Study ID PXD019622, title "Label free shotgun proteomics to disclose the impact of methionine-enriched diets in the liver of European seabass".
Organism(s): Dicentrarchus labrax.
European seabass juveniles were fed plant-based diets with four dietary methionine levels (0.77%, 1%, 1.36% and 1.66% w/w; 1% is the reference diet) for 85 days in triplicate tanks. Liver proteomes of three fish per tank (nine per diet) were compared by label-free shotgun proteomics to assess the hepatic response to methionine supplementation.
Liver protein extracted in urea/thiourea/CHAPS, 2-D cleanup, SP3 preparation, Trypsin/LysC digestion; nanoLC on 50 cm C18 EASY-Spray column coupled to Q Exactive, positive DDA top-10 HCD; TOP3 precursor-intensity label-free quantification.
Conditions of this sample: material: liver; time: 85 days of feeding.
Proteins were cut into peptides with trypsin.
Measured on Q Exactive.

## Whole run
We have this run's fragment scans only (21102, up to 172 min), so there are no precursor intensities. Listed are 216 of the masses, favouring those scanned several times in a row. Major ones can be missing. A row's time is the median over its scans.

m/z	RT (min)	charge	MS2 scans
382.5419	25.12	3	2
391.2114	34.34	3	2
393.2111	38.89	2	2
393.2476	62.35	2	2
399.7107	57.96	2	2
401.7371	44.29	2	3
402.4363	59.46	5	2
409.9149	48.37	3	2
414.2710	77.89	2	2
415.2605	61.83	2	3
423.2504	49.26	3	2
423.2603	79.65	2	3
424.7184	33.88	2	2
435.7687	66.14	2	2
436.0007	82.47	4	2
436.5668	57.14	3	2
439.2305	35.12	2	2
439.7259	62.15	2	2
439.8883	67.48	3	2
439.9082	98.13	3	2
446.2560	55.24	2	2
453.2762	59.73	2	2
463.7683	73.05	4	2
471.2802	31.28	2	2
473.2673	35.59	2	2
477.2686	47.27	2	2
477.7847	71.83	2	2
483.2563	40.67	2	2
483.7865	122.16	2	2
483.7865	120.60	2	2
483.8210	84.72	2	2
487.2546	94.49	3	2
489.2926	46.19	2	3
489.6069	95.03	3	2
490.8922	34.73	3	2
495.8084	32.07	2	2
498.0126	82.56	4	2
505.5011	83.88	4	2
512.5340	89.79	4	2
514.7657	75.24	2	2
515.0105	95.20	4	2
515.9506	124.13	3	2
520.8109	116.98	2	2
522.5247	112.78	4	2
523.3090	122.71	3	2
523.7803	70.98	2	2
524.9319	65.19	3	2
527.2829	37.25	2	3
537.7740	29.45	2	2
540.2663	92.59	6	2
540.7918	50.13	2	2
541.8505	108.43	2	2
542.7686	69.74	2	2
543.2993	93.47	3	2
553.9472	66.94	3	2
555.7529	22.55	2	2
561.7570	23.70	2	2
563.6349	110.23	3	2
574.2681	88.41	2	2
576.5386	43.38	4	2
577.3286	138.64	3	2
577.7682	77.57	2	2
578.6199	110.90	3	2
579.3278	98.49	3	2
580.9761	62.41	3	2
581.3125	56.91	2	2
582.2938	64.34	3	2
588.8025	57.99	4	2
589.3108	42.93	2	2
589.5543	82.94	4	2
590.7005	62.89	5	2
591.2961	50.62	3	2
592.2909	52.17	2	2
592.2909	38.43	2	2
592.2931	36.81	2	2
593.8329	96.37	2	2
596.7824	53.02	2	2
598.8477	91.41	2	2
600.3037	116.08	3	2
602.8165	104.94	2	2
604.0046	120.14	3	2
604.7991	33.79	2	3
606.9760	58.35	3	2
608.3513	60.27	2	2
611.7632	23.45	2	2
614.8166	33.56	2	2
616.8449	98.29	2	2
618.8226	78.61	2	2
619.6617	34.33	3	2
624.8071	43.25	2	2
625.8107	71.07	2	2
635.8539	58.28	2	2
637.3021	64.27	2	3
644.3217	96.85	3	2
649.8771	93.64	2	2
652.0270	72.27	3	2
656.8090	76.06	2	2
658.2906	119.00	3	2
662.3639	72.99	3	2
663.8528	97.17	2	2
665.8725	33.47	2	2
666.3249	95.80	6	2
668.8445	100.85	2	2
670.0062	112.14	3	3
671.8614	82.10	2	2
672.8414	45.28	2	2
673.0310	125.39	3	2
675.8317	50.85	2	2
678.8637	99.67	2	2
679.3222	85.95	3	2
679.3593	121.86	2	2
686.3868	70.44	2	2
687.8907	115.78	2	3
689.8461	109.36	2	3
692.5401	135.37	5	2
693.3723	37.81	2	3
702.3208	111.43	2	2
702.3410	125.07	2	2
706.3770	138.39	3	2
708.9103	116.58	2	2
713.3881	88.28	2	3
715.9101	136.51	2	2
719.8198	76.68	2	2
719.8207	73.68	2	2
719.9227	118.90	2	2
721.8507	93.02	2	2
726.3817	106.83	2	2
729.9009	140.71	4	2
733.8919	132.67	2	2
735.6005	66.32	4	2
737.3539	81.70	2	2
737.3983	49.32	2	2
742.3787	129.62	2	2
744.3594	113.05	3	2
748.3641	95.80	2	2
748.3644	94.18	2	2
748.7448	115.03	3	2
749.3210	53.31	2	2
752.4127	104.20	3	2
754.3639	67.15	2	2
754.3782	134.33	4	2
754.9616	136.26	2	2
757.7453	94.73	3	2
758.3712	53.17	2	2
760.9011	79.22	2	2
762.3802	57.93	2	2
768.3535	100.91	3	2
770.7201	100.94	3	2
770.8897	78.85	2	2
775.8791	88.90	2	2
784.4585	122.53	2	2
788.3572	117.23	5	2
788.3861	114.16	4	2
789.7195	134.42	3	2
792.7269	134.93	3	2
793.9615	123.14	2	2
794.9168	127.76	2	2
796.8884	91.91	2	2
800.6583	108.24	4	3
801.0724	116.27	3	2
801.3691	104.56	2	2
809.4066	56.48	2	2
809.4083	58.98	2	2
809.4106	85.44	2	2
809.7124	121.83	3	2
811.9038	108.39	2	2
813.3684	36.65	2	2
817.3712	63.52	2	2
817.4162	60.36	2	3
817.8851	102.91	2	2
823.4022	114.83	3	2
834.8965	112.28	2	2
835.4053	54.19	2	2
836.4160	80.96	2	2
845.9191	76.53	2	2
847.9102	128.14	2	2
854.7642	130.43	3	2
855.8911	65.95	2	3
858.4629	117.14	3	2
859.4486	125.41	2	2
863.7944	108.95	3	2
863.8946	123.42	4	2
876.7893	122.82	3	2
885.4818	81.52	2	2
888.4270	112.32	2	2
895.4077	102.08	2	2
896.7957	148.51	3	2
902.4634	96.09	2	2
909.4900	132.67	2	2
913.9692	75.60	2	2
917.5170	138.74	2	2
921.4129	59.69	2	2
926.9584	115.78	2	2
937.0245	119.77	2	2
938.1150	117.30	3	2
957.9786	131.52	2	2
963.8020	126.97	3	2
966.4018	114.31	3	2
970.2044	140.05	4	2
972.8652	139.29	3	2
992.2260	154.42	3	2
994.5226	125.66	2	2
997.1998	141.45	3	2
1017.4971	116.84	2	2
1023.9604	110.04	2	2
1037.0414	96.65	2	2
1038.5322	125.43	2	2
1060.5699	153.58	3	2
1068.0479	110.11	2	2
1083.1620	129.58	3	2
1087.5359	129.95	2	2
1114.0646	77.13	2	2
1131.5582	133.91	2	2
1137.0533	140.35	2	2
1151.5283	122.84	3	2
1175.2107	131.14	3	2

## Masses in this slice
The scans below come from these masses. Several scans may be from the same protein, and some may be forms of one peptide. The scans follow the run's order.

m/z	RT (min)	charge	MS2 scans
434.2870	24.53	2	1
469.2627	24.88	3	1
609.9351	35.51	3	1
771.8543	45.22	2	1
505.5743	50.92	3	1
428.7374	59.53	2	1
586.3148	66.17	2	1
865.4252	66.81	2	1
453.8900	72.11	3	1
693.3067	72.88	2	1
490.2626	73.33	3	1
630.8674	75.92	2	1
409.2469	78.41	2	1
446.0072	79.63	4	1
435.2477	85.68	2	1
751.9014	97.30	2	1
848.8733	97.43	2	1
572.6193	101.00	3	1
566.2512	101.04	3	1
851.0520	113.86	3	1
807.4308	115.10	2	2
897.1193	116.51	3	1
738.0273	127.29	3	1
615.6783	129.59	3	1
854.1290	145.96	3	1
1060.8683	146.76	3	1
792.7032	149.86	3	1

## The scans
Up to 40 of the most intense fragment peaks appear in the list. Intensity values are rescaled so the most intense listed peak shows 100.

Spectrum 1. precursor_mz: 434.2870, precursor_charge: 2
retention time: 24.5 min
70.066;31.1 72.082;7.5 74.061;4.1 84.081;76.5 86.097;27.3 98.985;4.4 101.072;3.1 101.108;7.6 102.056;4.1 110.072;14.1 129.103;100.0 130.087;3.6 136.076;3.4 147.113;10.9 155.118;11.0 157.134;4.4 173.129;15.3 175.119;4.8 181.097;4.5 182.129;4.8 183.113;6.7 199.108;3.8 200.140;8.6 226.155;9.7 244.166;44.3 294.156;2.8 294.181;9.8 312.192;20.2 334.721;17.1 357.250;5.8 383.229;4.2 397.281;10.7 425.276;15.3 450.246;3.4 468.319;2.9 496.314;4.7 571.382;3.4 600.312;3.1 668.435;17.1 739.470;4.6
Suggested sequence: KAPTLLPK
Certainty: 99%
Lower-ranked matches: none in contention
From: phosphoenolpyruvate carboxykinase (GTP) (pck2, A0A8C4DW15)
Explained peaks:
* 129.10 = y1-H2O+
* 84.08 = K-NH3 immonium
* 244.17 = y2+
* 70.07 = P immonium
* 86.10 = L/I immonium
* 312.19 = int. PTL
* 334.72 = y6++
* 668.44 = y6+
* 425.28 = int. PTLL
* 147.11 = y1+
* 294.18 = int. PTL-H2O
* 226.16 = y2-H2O+
* 200.14 = b2+
* 101.11 = a1+
* 183.11 = b2-NH3+
* 357.25 = y3+
* 182.13 = b2-H2O+
* 739.47 = y7+
* 383.23 = int. APTL
* 74.06 = T immonium
* 130.09 = y1-NH3+
* 571.38 = y5+

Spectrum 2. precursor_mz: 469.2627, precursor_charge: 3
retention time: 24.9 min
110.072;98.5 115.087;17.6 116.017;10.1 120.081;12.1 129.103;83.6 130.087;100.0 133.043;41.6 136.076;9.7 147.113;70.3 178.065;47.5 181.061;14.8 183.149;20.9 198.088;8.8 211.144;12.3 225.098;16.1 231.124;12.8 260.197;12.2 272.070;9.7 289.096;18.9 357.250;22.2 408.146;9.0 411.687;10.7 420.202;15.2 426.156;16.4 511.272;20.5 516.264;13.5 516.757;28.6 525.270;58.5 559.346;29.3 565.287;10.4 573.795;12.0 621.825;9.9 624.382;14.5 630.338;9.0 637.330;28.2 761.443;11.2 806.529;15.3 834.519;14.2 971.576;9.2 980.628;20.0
Suggested sequence: C[Carbamidomethyl]QHSLGRPLPLK
Certainty: 99%
Lower-ranked matches: none in contention
From: phosphoenolpyruvate carboxykinase (GTP) (pck2, A0A8C4DW15)
Explained peaks:
* 130.09 = y1-NH3+
* 110.07 = H immonium
* 129.10 = y1-H2O+
* 147.11 = y1+
* 525.27 = b9++
* 133.04 = a1+
* 559.35 = y10++
* 516.76 = b9-NH3++
* 357.25 = y3+
* 183.15 = int. PL-CO
* 980.63 = y9+
* 289.10 = b2+
* 426.16 = b3+
* 225.10 = int. HS
* 420.20 = b7++
* 516.26 = b9-H2O++
* 211.14 = int. PL
* 260.20 = y2+
* 573.80 = b10++
* 411.69 = b7-NH3++
* 565.29 = b10-NH3++
* 621.83 = b11-NH3++
* 272.07 = b2-NH3+
* 408.15 = b3-H2O+
* 630.34 = b11++

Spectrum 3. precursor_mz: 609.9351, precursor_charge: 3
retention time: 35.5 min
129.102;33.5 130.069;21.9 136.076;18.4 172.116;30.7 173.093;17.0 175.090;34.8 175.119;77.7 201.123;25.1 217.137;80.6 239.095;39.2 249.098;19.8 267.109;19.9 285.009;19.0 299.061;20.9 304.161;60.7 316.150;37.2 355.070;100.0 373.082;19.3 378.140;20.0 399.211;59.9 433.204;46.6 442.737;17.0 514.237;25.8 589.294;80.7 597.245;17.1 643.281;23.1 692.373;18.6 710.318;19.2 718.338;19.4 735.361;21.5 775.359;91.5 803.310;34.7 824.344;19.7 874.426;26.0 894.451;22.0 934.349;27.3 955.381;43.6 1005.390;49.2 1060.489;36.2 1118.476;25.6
Suggested sequence: MAEQHLIAMC[Carbamidomethyl]EDHSR
Certainty: 99%
Lower-ranked matches: none in contention
From: Bifunctional UDP-N-acetylglucosamine 2-epimerase/N-acetylmannosamine kinase (gne, A0A8C4E0Z5)
Explained peaks:
* 175.12 = y1+
* 399.21 = y3+
* 1005.39 = y8+
* 175.09 = a2+
* 803.31 = y6+
* 934.35 = y7+
* 514.24 = y4+
* 1118.48 = y9+
* 643.28 = y5+
* 894.45 = b8+
* 597.25 = b5+

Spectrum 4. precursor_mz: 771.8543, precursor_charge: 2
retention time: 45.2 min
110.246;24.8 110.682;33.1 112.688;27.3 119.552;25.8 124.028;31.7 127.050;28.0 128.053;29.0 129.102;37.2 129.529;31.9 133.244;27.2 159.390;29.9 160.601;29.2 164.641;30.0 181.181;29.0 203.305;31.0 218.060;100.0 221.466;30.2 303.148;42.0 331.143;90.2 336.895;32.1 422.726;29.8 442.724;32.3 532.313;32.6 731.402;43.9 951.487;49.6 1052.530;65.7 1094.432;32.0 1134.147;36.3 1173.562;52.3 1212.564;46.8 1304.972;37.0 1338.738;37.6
Suggested sequence: GC[Carbamidomethyl]IEAYASGM[Oxidation]ALQR
Certainty: 60%
Lower-ranked matches: none in contention
From: Bifunctional UDP-N-acetylglucosamine 2-epimerase/N-acetylmannosamine kinase (gne, A0A8C4E0Z5), if the peptide is right
Explained peaks:
* 218.06 = b2+
* 331.14 = b3+
* 1212.56 = y11+
* 303.15 = a3+

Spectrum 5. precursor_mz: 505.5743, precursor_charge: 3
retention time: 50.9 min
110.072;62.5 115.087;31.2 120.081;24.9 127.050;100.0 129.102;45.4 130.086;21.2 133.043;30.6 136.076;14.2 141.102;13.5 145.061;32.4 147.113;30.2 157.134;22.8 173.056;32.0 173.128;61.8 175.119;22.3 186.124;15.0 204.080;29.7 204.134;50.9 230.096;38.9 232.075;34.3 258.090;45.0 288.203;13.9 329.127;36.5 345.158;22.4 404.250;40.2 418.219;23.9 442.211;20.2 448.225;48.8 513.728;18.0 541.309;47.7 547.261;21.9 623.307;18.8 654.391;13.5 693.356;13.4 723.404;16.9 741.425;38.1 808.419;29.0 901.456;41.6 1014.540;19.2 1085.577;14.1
Suggested sequence: GDPC[Carbamidomethyl]ALC[Carbamidomethyl]SLHSIGK
Certainty: 99%
Lower-ranked matches: none in contention
From: Macrophage migration inhibitory factor (mif, E1UJ68)
Explained peaks:
* 110.07 = H immonium
* 204.13 = y2+
* 448.23 = y12+++
* 541.31 = y5+
* 129.10 = y1-H2O+
* 901.46 = y8+
* 404.25 = y4+
* 741.43 = y7+
* 329.13 = int. PC[Carbamidomethyl]A
* 145.06 = a2+
* 173.06 = b2+
* 133.04 = C(cam) immonium
* 147.11 = y1+
* 345.16 = int. C[Carbamidomethyl]AL
* 130.09 = y1-NH3+
* 442.21 = int. PC[Carbamidomethyl]AL
* 1014.54 = y9+
* 623.31 = y11++
* 186.12 = y2-H2O+
* 1085.58 = y10+
* 654.39 = y6+

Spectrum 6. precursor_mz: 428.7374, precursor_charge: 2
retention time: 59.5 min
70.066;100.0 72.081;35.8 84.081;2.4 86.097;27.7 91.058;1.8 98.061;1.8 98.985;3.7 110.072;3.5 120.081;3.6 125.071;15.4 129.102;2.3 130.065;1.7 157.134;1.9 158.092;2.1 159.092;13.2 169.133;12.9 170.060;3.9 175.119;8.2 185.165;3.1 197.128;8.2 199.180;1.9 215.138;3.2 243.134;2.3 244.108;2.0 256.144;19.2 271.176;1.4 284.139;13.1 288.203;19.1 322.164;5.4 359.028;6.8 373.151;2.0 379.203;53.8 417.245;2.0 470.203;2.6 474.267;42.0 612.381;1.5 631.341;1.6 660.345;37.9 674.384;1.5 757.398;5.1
Suggested sequence: VPWGEIR
Certainty: 99%
Lower-ranked matches: none in contention
From: Serine hydrolase like (A0A8C4GNX5)
Explained peaks:
* 70.07 = P immonium
* 379.20 = y6++
* 474.27 = y4+
* 660.35 = y5+
* 72.08 = V immonium
* 86.10 = L/I immonium
* 256.14 = int. PW-CO
* 288.20 = y2+
* 159.09 = W immonium
* 284.14 = int. PW
* 169.13 = a2+
* 197.13 = b2+
* 175.12 = y1+
* 322.16 = y5-NH3++
* 757.40 = y6+
* 215.14 = int. EI-CO
* 470.20 = int. PWGE
* 243.13 = int. EI
* 158.09 = y1-NH3+
* 417.25 = y3+
* 373.15 = int. WGE
* 244.11 = int. WG
* 271.18 = y2-NH3+

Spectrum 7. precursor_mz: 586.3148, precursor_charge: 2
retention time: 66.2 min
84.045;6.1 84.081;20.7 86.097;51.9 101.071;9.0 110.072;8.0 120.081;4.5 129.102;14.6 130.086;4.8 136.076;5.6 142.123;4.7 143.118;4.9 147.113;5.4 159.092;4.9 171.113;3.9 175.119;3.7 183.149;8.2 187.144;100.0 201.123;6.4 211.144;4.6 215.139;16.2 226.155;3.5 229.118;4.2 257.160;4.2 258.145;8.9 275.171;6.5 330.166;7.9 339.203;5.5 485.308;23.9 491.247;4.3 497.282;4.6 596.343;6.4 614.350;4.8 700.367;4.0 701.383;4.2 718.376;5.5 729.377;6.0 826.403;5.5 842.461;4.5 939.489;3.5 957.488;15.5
Suggested sequence: TIDLDEPLQK
Certainty: 99%
Lower-ranked matches: none in contention
From: Bifunctional UDP-N-acetylglucosamine 2-epimerase/N-acetylmannosamine kinase (gne, A0A8C4E0Z5)
Explained peaks:
* 187.14 = a2+
* 86.10 = L/I immonium
* 485.31 = y4+
* 84.08 = K-NH3 immonium
* 215.14 = b2+
* 957.49 = y8+
* 129.10 = y1-H2O+
* 101.07 = Q immonium
* 258.15 = y2-NH3+
* 183.15 = int. PL-CO
* 330.17 = b3+
* 275.17 = y2+
* 596.34 = y5-H2O+
* 201.12 = int. ID-CO
* 84.05 = E-H2O immonium
* 729.38 = y6+
* 339.20 = int. PLQ
* 147.11 = y1+
* 130.09 = y1-NH3+
* 614.35 = y5+
* 211.14 = int. PL
* 842.46 = y7+
* 257.16 = y2-H2O+
* 229.12 = int. ID

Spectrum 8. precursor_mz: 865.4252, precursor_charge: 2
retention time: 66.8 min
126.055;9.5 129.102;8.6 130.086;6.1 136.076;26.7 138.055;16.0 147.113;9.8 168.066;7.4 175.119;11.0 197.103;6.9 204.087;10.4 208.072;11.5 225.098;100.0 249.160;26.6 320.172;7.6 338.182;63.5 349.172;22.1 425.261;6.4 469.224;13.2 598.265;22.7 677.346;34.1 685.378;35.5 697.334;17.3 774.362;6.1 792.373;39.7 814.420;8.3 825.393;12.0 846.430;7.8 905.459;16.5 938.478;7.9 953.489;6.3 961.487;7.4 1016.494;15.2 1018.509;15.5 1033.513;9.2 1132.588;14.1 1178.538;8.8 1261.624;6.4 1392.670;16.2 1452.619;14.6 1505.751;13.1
Suggested sequence: not identified

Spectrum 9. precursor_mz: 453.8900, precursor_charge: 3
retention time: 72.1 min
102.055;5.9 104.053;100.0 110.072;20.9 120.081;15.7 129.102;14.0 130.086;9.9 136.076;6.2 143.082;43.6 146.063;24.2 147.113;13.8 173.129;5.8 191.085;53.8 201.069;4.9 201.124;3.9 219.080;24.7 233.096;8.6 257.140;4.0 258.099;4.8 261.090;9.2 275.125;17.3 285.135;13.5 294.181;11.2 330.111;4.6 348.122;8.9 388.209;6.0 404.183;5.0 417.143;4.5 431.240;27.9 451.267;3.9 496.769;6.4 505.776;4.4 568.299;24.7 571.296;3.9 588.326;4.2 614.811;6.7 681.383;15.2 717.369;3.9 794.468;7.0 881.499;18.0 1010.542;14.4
Suggested sequence: MSMESLIHHFK
Certainty: 99%
Lower-ranked matches: none in contention
From: NADH dehydrogenase [ubiquinone] iron-sulfur protein 2, mitochondrial (ndufs2, A0A8C4IM07)
Explained peaks:
* 104.05 = M immonium
* 191.09 = a2+
* 431.24 = y3+
* 568.30 = y4+
* 219.08 = b2+
* 110.07 = H immonium
* 881.50 = y7+
* 275.13 = int. HH
* 120.08 = F immonium
* 681.38 = y5+
* 1010.54 = y8+
* 129.10 = y1-H2O+
* 147.11 = y1+
* 285.14 = int. HF
* 294.18 = y2+
* 130.09 = y1-NH3+
* 261.09 = int. ME
* 348.12 = int. SME
* 233.10 = int. ME-CO
* 794.47 = y6+
* 614.81 = y10++
* 496.77 = y8-H2O++
* 388.21 = int. IHH
* 102.06 = E immonium
* 173.13 = int. SL-CO
* 201.07 = b2-H2O+
* 330.11 = int. SME-H2O
* 505.78 = y8++
* 257.14 = int. HF-CO
* 201.12 = int. SL
* 451.27 = int. SLIH
* 571.30 = y9++

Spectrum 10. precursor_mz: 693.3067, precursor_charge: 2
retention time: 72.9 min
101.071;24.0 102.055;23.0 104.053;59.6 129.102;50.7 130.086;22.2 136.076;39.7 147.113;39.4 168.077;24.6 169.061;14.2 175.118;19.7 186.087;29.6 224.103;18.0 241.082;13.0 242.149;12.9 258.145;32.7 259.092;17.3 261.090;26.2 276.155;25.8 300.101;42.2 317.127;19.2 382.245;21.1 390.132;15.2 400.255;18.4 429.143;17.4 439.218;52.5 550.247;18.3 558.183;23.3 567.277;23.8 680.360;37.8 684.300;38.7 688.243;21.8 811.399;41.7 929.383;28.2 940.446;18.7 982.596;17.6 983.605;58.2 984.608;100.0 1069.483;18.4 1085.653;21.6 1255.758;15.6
Suggested sequence: QGMEEMLQYEK
Certainty: 99%
Lower-ranked matches: none in contention
From: Serine hydrolase like (A0A8C4GNX5)
Explained peaks:
* 104.05 = M immonium
* 439.22 = y3+
* 129.10 = y1-H2O+
* 300.10 = b3-NH3+
* 811.40 = y6+
* 136.08 = Y immonium
* 147.11 = y1+
* 684.30 = parent-H2O++
* 680.36 = y5+
* 258.15 = y2-H2O+
* 186.09 = b2+
* 929.38 = b8-H2O+
* 261.09 = int. ME
* 276.16 = y2+
* 168.08 = b2-H2O+
* 101.07 = a1+
* 567.28 = y4+
* 558.18 = b5-NH3+
* 102.06 = E immonium
* 130.09 = y1-NH3+
* 688.24 = b6-H2O+
* 317.13 = b3+
* 940.45 = y7+
* 1069.48 = y8+
* 550.25 = y4-NH3+
* 429.14 = b4-NH3+
* 259.09 = int. EE
* 390.13 = int. MEE
* 169.06 = b2-NH3+
* 241.08 = int. EE-H2O
* 242.15 = int. LQ

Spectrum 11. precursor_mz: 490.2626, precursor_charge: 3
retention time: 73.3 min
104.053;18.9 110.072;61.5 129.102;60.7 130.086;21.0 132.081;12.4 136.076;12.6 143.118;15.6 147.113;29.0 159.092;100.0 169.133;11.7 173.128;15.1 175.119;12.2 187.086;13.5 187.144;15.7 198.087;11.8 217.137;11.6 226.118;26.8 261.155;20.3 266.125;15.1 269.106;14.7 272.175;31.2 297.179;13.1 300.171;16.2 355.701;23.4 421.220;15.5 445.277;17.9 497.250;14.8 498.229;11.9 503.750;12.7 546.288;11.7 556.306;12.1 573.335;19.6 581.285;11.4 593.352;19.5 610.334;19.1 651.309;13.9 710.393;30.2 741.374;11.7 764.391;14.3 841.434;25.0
Suggested sequence: QSLWIMHQALNK
Certainty: 99%
Lower-ranked matches: none in contention
From: NADH dehydrogenase [ubiquinone] iron-sulfur protein 2, mitochondrial (ndufs2, A0A8C4IM07)
Explained peaks:
* 159.09 = W immonium
* 110.07 = H immonium
* 129.10 = y1-H2O+
* 272.18 = int. LW-CO
* 710.39 = y6+
* 147.11 = y1+
* 841.43 = y7+
* 355.70 = y6++
* 130.09 = y1-NH3+
* 261.16 = y2+
* 573.34 = y5+
* 610.33 = b5-H2O+
* 104.05 = M immonium
* 445.28 = y4+
* 300.17 = int. LW
* 421.22 = y7++
* 266.13 = int. HQ
* 497.25 = b4-H2O+
* 269.11 = int. MH
* 503.75 = b8-H2O++
* 556.31 = y5-NH3+
* 498.23 = b4-NH3+
* 198.09 = b2-H2O+
* 741.37 = b6-H2O+

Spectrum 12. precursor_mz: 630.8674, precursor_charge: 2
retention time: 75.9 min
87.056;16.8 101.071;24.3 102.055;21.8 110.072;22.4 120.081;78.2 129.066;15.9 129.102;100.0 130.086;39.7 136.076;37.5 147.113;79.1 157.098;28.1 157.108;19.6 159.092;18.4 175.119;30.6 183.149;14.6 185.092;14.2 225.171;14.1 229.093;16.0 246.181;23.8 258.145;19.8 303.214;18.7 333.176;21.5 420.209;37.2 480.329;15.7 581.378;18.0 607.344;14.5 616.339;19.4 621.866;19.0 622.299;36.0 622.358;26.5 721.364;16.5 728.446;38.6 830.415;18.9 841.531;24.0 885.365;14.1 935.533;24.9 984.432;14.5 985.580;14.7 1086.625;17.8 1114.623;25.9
Suggested sequence: RLPLTFLSGEK
Certainty: 99%
Lower-ranked matches: none in contention
From: a variant or close relative of N-alpha-acetyltransferase 15, NatA auxiliary subunit a (naa15a, A0A8P4GHH3)
Explained peaks:
* 129.10 = y1-H2O+
* 147.11 = y1+
* 120.08 = F immonium
* 130.09 = y1-NH3+
* 728.45 = b6+
* 420.21 = y4+
* 622.36 = parent-NH3++
* 1114.62 = b10+
* 841.53 = b7+
* 102.06 = E immonium
* 333.18 = y3+
* 258.15 = y2-H2O+
* 621.87 = parent-H2O++
* 581.38 = b5+
* 1086.63 = y10-H2O+
* 480.33 = b4+
* 985.58 = b9+

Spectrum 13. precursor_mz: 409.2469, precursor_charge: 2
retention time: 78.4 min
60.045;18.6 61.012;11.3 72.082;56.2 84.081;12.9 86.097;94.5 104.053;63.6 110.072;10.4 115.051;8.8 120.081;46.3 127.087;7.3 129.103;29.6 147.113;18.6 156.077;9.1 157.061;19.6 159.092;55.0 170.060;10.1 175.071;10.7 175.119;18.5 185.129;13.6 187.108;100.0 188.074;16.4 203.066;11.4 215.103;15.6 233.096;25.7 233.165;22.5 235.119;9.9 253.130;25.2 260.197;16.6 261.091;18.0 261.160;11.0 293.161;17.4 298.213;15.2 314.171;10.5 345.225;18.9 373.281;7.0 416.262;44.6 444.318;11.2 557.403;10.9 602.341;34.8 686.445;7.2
Suggested sequence: MEIAILK
Certainty: 99%
Lower-ranked matches: none in contention
From: Protein kinase domain-containing protein (A0A8P4KLA9)
Explained peaks:
* 86.10 = L/I immonium
* 104.05 = M immonium
* 129.10 = y1-H2O+
* 233.10 = a2+
* 147.11 = y1+
* 261.09 = b2+
* 260.20 = y2+
* 298.21 = int. IAI
* 84.08 = K-NH3 immonium
* 444.32 = y4+
* 557.40 = y5+
* 314.17 = int. EIA
* 686.45 = y6+
* 373.28 = y3+

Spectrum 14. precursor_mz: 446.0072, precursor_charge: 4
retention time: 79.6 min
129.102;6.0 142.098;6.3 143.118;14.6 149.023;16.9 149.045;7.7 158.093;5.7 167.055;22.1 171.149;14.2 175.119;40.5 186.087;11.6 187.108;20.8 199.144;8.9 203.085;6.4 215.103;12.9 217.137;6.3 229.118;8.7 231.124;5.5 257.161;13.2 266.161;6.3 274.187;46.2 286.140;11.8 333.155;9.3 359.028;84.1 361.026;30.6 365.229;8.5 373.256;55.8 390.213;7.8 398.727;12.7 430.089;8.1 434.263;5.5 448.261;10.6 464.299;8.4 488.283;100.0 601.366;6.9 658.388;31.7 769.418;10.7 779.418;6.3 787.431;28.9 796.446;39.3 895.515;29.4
Suggested sequence: KHVVFGQVVEGLDVVR
Certainty: 99%
Lower-ranked matches: none in contention
From: Peptidyl-prolyl cis-trans isomerase (ppiaa, A0A8P4GLS2)
Explained peaks:
* 488.28 = y4+
* 373.26 = y3+
* 274.19 = y2+
* 175.12 = y1+
* 796.45 = b7+
* 658.39 = y6+
* 895.52 = b8+
* 787.43 = y7+
* 187.11 = int. DV-CO
* 171.15 = int. VV-CO
* 257.16 = y2-NH3+
* 215.10 = int. DV
* 398.73 = b7++
* 286.14 = int. VEG
* 186.09 = int. GQ
* 769.42 = y7-H2O+
* 448.26 = b8++
* 333.16 = int. FGQ
* 199.14 = int. VV
* 229.12 = int. VE
* 365.23 = b3+
* 464.30 = b4+
* 390.21 = b7-NH3++
* 601.37 = y5+
* 266.16 = b2+
* 779.42 = b7-NH3+
* 158.09 = y1-NH3+

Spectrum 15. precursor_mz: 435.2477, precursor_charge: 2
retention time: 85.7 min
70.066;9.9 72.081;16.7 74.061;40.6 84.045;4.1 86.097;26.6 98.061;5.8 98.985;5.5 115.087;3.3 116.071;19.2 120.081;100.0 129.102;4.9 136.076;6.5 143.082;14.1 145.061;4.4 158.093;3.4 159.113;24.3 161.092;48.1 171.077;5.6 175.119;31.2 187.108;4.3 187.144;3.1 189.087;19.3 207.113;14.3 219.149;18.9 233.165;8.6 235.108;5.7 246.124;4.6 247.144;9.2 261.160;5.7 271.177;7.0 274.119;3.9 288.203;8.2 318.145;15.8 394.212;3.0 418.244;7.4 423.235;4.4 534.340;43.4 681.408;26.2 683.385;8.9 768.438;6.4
Suggested sequence: TSFVFLR
Certainty: 99%
Lower-ranked matches: none in contention
From: Protein-serine/threonine kinase (A0A8C4GUY5)
Explained peaks:
* 120.08 = F immonium
* 161.09 = a2+
* 534.34 = y4+
* 74.06 = a1+
* 175.12 = y1+
* 86.10 = L/I immonium
* 681.41 = y5+
* 189.09 = b2+
* 219.15 = int. FV-CO
* 72.08 = V immonium
* 318.15 = b3-H2O+
* 207.11 = int. SF-CO
* 247.14 = int. FV
* 233.17 = int. FL-CO
* 288.20 = y2+
* 418.24 = y3-NH3+
* 271.18 = y2-NH3+
* 768.44 = y6+
* 235.11 = int. SF
* 261.16 = int. FL
* 171.08 = b2-H2O+
* 158.09 = y1-NH3+
* 394.21 = int. FVF

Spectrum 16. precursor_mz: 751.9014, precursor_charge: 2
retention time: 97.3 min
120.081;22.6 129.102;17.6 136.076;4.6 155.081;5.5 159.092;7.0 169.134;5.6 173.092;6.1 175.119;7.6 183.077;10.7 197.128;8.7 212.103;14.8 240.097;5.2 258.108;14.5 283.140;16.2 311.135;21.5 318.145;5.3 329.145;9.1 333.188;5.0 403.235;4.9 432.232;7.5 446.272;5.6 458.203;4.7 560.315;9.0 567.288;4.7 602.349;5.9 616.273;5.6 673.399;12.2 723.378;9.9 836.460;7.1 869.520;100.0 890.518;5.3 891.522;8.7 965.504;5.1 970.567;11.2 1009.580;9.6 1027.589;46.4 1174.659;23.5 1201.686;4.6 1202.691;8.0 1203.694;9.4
Suggested sequence: EAGAFGTPVINLGTR
Certainty: 99%
Lower-ranked matches: none in contention
From: Bifunctional UDP-N-acetylglucosamine 2-epimerase/N-acetylmannosamine kinase (gne, A0A8C4E0Z5)
Explained peaks:
* 869.52 = y8+
* 1027.59 = y10+
* 1174.66 = y11+
* 120.08 = F immonium
* 311.14 = b4-H2O+
* 258.11 = b3+
* 673.40 = y6+
* 970.57 = y9+
* 183.08 = b2-H2O+
* 1009.58 = y10-H2O+
* 329.15 = b4+
* 560.32 = y5+
* 197.13 = int. PV
* 175.12 = y1+
* 173.09 = a2+
* 169.13 = int. PV-CO
* 446.27 = y4+
* 616.27 = b7-H2O+
* 240.10 = b3-H2O+
* 333.19 = y3+
* 458.20 = b5-H2O+

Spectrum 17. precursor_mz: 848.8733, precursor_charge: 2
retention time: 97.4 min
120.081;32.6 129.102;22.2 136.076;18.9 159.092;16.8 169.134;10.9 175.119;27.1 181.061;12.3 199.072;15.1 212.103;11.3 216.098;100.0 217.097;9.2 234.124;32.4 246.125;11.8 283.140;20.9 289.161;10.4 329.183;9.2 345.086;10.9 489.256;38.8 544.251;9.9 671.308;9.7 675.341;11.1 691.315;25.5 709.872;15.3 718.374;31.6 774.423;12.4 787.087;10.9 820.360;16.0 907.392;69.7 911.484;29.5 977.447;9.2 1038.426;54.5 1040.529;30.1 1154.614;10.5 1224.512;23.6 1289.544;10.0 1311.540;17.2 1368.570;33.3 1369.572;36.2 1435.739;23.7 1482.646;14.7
Suggested sequence: SQLGSWMSESDWQR
Certainty: 99%
Lower-ranked matches: none in contention
From: phosphoenolpyruvate carboxykinase (GTP) (pck2, A0A8C4DW15)
Explained peaks:
* 216.10 = b2+
* 907.39 = y7+
* 1038.43 = y8+
* 489.26 = y3+
* 1369.57 = y11+ isotope
* 1368.57 = y11+
* 175.12 = y1+
* 691.32 = y5+
* 1224.51 = y9+
* 1311.54 = y10+
* 159.09 = W immonium
* 820.36 = y6+
* 199.07 = b2-NH3+
* 329.18 = b3+

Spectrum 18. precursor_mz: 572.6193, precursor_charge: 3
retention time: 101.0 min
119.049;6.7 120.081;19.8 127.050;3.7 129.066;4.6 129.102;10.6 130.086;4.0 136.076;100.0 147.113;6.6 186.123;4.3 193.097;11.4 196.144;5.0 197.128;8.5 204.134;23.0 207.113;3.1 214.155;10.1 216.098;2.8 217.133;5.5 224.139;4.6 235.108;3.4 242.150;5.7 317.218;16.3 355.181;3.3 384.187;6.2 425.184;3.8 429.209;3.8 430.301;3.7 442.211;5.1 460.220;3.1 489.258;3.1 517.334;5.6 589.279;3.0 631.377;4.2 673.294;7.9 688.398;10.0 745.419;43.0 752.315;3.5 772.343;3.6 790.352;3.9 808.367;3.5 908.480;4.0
Suggested sequence: QIMSFGSGYGGNSLLGK
Certainty: 99%
Lower-ranked matches: none in contention
From: phosphoenolpyruvate carboxykinase (GTP) (pck2, A0A8C4DW15)
Explained peaks:
* 136.08 = Y immonium
* 745.42 = y8+
* 204.13 = y2+
* 120.08 = F immonium
* 317.22 = y3+
* 129.10 = y1-H2O+
* 214.16 = a2+
* 688.40 = y7+
* 147.11 = y1+
* 242.15 = b2+
* 517.33 = y5+
* 442.21 = b4-H2O+
* 224.14 = b2-H2O+
* 186.12 = y2-H2O+
* 631.38 = y6+
* 908.48 = y9+
* 130.09 = y1-NH3+
* 790.35 = b8-H2O+
* 430.30 = y4+
* 808.37 = b8+
* 235.11 = int. SF
* 355.18 = b3-H2O+
* 207.11 = int. SF-CO
* 460.22 = b4+
* 589.28 = b5-H2O+

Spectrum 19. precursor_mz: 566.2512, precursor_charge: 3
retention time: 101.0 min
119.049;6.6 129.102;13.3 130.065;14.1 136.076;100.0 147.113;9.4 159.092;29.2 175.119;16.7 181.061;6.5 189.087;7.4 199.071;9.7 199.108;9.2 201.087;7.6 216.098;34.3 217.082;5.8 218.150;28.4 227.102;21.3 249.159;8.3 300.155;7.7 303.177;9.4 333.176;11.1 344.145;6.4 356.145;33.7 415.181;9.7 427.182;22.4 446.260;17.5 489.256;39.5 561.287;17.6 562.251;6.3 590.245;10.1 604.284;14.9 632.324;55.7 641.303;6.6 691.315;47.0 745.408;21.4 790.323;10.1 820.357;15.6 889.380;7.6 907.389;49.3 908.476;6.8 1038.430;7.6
The same neutral mass as scan 17, in a different charge state, but 4 min later. The peaks in common include scan 17's b2+, y1+, y3+, y5+, y6+, y7+ and y8+.
Suggested sequence: SQLGSWMSESDWQR
Certainty: 99%
Lower-ranked matches: none in contention
From: phosphoenolpyruvate carboxykinase (GTP) (pck2, A0A8C4DW15)
Explained peaks:
* 907.39 = y7+
* 691.32 = y5+
* 489.26 = y3+
* 216.10 = b2+
* 159.09 = W immonium
* 175.12 = y1+
* 820.36 = y6+
* 604.28 = y4+
* 199.07 = b2-NH3+
* 303.18 = y2+
* 1038.43 = y8+
* 889.38 = y7-H2O+
* 641.30 = b6-H2O+

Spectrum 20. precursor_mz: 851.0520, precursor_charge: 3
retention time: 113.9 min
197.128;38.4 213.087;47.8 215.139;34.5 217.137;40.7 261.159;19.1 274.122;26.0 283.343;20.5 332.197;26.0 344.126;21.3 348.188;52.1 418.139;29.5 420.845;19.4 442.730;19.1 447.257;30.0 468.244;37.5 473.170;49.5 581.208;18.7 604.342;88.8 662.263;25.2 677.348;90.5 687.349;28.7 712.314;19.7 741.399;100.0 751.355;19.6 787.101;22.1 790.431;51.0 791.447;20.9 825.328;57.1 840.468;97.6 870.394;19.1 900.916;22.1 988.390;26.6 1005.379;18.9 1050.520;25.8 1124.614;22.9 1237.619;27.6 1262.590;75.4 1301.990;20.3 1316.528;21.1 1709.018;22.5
Suggested sequence: MLC[Carbamidomethyl]EQYYLTSPDMEITEVNSK
Certainty: 90%
Lower-ranked matches: none in contention
From: Protein-serine/threonine kinase (A0A8C4GUY5)
Explained peaks:
* 677.35 = y6+
* 1262.59 = y11+
* 825.33 = b6+
* 348.19 = y3+
* 790.43 = y7+
* 473.17 = int. PDME
* 217.14 = a2+
* 447.26 = y4+
* 418.14 = int. C[Carbamidomethyl]EQ
* 988.39 = b7+
* 1050.52 = y9+
* 662.26 = b5+
* 344.13 = int. PDM

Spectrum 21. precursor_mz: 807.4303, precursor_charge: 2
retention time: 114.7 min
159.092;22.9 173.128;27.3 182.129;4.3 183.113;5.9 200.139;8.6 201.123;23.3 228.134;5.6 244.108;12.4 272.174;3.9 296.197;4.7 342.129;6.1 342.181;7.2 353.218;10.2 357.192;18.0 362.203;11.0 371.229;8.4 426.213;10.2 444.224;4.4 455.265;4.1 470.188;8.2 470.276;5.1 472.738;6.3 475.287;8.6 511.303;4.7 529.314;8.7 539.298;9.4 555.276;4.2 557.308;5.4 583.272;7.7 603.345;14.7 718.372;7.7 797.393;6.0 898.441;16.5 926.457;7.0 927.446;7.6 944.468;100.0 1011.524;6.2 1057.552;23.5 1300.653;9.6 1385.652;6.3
Suggested sequence: SIIGWLPEDGAINTK
Certainty: 99%
Lower-ranked matches: none in contention
From: phosphoenolpyruvate carboxykinase (GTP) (pck2, A0A8C4DW15)
Explained peaks:
* 944.47 = y9+
* 173.13 = a2+
* 1057.55 = y10+
* 201.12 = b2+
* 159.09 = W immonium
* 357.19 = int. IGW
* 603.35 = y6+
* 244.11 = int. GW
* 362.20 = y3+
* 353.22 = b4-H2O+
* 1300.65 = y12+
* 539.30 = b5-H2O+
* 529.31 = a5+
* 200.14 = int. IN-CO
* 475.29 = y4+
* 371.23 = b4+
* 470.19 = int. PEDGA
* 718.37 = y7+
* 583.27 = int. PEDGAI
* 927.45 = y9-NH3+
* 926.46 = y9-H2O+
* 472.74 = y9++
* 342.13 = int. PED
* 183.11 = b2-H2O+
* 228.13 = int. IN
* 557.31 = b5+
* 470.28 = int. IIGW
* 296.20 = b3-H2O+

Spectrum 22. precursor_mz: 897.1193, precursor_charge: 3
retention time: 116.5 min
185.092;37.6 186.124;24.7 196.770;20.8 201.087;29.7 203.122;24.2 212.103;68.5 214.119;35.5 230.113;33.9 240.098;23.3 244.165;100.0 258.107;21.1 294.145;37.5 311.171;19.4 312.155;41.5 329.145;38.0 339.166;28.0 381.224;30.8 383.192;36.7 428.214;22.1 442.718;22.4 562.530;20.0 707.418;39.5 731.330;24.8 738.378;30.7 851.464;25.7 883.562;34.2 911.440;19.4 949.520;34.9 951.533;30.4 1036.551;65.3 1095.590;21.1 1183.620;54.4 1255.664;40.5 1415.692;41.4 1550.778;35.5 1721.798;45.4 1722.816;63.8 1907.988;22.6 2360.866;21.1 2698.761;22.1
Suggested sequence: QTVAEQVLVGSYC[Carbamidomethyl]AFSNQGGLVHPK
Certainty: 90%
Lower-ranked matches: none in contention
From: Eukaryotic translation initiation factor 6 (EIF6, A0A8P4KKW0)
Explained peaks:
* 244.17 = y2+
* 212.10 = b2-H2O+
* 1036.55 = y10+
* 1722.82 = b16-H2O+
* 1183.62 = y11+
* 1721.80 = y16+
* 312.16 = b3-NH3+
* 707.42 = y7+
* 329.15 = int. AEQ
* 383.19 = b4-NH3+
* 949.52 = y9+
* 230.11 = b2+
* 381.22 = y3+
* 738.38 = b7-H2O+
* 201.09 = int. AE
* 851.46 = b8-H2O+
* 240.10 = int. EQ-H2O
* 428.21 = int. VAEQ
* 258.11 = int. EQ
* 311.17 = b3-H2O+

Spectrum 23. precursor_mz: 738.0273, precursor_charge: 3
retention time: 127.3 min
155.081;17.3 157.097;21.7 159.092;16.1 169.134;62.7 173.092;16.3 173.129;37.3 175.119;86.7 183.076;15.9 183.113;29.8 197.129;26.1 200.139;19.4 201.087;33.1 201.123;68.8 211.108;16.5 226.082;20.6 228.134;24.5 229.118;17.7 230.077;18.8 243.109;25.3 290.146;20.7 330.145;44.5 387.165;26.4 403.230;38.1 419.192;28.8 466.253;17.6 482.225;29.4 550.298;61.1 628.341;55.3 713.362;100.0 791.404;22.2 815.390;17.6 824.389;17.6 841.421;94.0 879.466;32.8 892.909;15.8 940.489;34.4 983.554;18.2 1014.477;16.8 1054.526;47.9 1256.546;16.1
Suggested sequence: EAFGVDPVTNQNVQYFLDR
Certainty: 99%
Lower-ranked matches: none in contention
From: Protein-serine/threonine kinase (A0A8C4GUY5)
Explained peaks:
* 713.36 = y5+
* 841.42 = y6+
* 175.12 = y1+
* 201.12 = int. VT
* 169.13 = int. PV-CO
* 550.30 = y4+
* 1054.53 = y8+
* 330.15 = b3-H2O+
* 403.23 = y3+
* 173.13 = int. VT-CO
* 940.49 = y7+
* 201.09 = b2+
* 183.11 = int. VT-H2O
* 419.19 = int. FGVD
* 387.17 = b4-H2O+
* 197.13 = int. PV
* 243.11 = int. NQ
* 228.13 = int. VQ
* 157.10 = int. GV
* 290.15 = y2+
* 200.14 = int. VQ-CO
* 229.12 = int. LD
* 815.39 = b8+
* 824.39 = y6-NH3+
* 173.09 = a2+
* 183.08 = b2-H2O+

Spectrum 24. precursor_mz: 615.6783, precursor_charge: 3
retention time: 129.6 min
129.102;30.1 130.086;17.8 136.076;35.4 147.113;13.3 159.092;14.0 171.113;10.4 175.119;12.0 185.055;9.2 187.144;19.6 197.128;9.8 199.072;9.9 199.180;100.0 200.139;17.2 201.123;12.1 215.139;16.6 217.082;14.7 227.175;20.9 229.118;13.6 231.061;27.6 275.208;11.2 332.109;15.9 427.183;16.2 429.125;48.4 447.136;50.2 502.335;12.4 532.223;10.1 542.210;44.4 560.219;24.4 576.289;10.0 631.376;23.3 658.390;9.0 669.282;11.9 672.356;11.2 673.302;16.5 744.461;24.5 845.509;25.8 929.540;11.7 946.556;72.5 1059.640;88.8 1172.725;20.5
Suggested sequence: not identified

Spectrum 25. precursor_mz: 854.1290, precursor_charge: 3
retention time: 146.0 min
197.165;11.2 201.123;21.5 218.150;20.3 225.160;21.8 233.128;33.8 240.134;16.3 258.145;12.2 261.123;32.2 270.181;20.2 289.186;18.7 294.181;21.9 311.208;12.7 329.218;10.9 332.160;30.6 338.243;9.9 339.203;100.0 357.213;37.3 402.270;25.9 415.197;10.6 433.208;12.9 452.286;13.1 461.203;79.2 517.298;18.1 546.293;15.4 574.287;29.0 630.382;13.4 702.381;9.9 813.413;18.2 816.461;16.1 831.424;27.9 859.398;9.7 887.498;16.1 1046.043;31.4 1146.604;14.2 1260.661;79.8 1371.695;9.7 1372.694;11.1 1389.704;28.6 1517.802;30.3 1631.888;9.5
Suggested sequence: GVISLPYAEIKEPFEAWLDLAAK
Certainty: 99%
Lower-ranked matches: none in contention
From: Counting factor associated protein D (zgc:110239, A0A8C4F836)
Explained peaks:
* 339.20 = b4-H2O+
* 1260.66 = y11+
* 461.20 = int. PYAE
* 357.21 = b4+
* 233.13 = int. PY-CO
* 261.12 = int. PY
* 1046.04 = y18++
* 332.16 = int. PYA
* 1517.80 = y13+
* 574.29 = int. PYAEI
* 1389.70 = y12+
* 402.27 = y4+
* 201.12 = y2-NH3+
* 218.15 = y2+
* 270.18 = b3+
* 289.19 = y3+
* 517.30 = y5+
* 240.13 = int. KE-H2O
* 887.50 = y8+
* 816.46 = y7+
* 630.38 = y6+
* 452.29 = b5-H2O+
* 258.15 = int. KE
* 1372.69 = y12-H2O+ isotope
* 329.22 = a4+
* 415.20 = int. WLD
* 702.38 = int. PYAEIK
* 1371.70 = y12-H2O+

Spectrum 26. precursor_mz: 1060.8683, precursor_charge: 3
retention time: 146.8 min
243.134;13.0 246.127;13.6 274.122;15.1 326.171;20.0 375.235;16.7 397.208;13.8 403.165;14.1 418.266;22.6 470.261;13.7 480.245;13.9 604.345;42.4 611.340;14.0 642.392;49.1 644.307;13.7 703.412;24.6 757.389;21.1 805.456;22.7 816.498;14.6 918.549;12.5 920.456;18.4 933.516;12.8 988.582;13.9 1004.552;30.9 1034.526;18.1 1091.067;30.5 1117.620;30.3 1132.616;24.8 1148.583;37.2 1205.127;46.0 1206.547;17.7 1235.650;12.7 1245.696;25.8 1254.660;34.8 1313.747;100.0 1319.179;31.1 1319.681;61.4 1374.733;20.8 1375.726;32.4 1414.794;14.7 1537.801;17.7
Suggested sequence: unknown

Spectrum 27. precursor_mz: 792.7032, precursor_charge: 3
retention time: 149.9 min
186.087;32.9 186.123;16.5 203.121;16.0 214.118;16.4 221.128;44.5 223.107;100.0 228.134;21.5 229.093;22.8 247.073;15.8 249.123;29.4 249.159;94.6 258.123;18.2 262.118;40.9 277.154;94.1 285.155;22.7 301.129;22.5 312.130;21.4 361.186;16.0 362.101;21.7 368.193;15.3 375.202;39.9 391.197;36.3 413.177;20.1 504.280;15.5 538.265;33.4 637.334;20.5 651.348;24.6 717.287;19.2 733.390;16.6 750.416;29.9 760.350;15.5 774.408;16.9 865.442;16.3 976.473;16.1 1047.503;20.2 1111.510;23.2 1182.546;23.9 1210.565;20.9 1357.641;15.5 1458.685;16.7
Suggested sequence: IYINFVDMDAANVAWNNTTFG
Certainty: 90%
Lower-ranked matches: none in contention
From: Macrophage migration inhibitory factor (mif, E1UJ68)
Explained peaks:
* 223.11 = y2+
* 249.16 = a2+
* 277.15 = b2+
* 375.20 = int. INF
* 391.20 = int. YIN
* 538.27 = int. YINF
* 750.42 = b6+
* 651.35 = b5+
* 1182.55 = b10+
* 1111.51 = b9+
* 285.16 = int. ANV
* 362.10 = int. DMD
* 733.39 = b6-NH3+
* 865.44 = b7+
* 361.19 = int. NFV
* 504.28 = b4+

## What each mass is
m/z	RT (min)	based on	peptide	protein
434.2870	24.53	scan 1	KAPTLLPK	pck2
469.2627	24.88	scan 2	C[Carbamidomethyl]QHSLGRPLPLK	pck2
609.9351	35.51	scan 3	MAEQHLIAMC[Carbamidomethyl]EDHSR	gne
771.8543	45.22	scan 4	GC[Carbamidomethyl]IEAYASGM[Oxidation]ALQR (uncertain)	gne, if the peptide is right
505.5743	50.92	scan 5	GDPC[Carbamidomethyl]ALC[Carbamidomethyl]SLHSIGK	mif
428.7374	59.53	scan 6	VPWGEIR	Serine hydrolase like (A0A8C4GNX5)
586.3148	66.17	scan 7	TIDLDEPLQK	gne
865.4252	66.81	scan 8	no label	-
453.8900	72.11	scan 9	MSMESLIHHFK	ndufs2
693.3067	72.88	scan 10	QGMEEMLQYEK	Serine hydrolase like (A0A8C4GNX5)
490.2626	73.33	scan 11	QSLWIMHQALNK	ndufs2
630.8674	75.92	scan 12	RLPLTFLSGEK	a variant or close relative of naa15a
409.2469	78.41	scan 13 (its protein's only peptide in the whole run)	MEIAILK	Protein kinase domain-containing protein (A0A8P4KLA9) (rests on one peptide)
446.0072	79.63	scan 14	KHVVFGQVVEGLDVVR	ppiaa
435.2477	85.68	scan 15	TSFVFLR	Protein-serine/threonine kinase (A0A8C4GUY5)
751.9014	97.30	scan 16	EAGAFGTPVINLGTR	gne
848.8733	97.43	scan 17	SQLGSWMSESDWQR	pck2
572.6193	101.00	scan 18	QIMSFGSGYGGNSLLGK	pck2
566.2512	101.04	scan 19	SQLGSWMSESDWQR	pck2
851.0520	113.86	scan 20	MLC[Carbamidomethyl]EQYYLTSPDMEITEVNSK	Protein-serine/threonine kinase (A0A8C4GUY5)
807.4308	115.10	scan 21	SIIGWLPEDGAINTK	pck2
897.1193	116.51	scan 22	QTVAEQVLVGSYC[Carbamidomethyl]AFSNQGGLVHPK	EIF6
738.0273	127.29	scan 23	EAFGVDPVTNQNVQYFLDR	Protein-serine/threonine kinase (A0A8C4GUY5)
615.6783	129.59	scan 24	no label	-
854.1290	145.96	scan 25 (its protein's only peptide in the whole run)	GVISLPYAEIKEPFEAWLDLAAK	Counting factor associated protein D (A0A8C4F836) (rests on one peptide)
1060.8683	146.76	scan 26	no label	-
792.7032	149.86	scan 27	IYINFVDMDAANVAWNNTTFG	mif

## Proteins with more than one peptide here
- Scans 1, 2, 17, 18, 19 and 21: 5 peptides of phosphoenolpyruvate carboxykinase (GTP) (pck2, A0A8C4DW15). These scans cover residues 140-153, 222-233, 257-273, 533-540 and 586-600 of its 655 residues.
- Scans 3, 7 and 16: 3 peptides of Bifunctional UDP-N-acetylglucosamine 2-epimerase/N-acetylmannosamine kinase (gne, A0A8C4E0Z5). These scans cover residues 195-209, 340-354 and 409-418 of its 755 residues. Scan 4 may belong here too.
- Scans 5 and 27: 2 peptides of Macrophage migration inhibitory factor (mif, E1UJ68). These scans cover residues 54-67 and 95-115 of its 115 residues.
- Scans 6 and 10: 2 peptides of Serine hydrolase like (A0A8C4GNX5). These scans cover residues 30-36 and 161-171 of its 336 residues.
- Scans 9 and 11: 2 peptides of NADH dehydrogenase [ubiquinone] iron-sulfur protein 2, mitochondrial (ndufs2, A0A8C4IM07). These scans cover residues 342-353 and 376-386 of its 466 residues.
- Scans 15, 20 and 23: 3 peptides of Protein-serine/threonine kinase (A0A8C4GUY5). These scans cover residues 67-73, 151-169 and 222-242 of its 422 residues.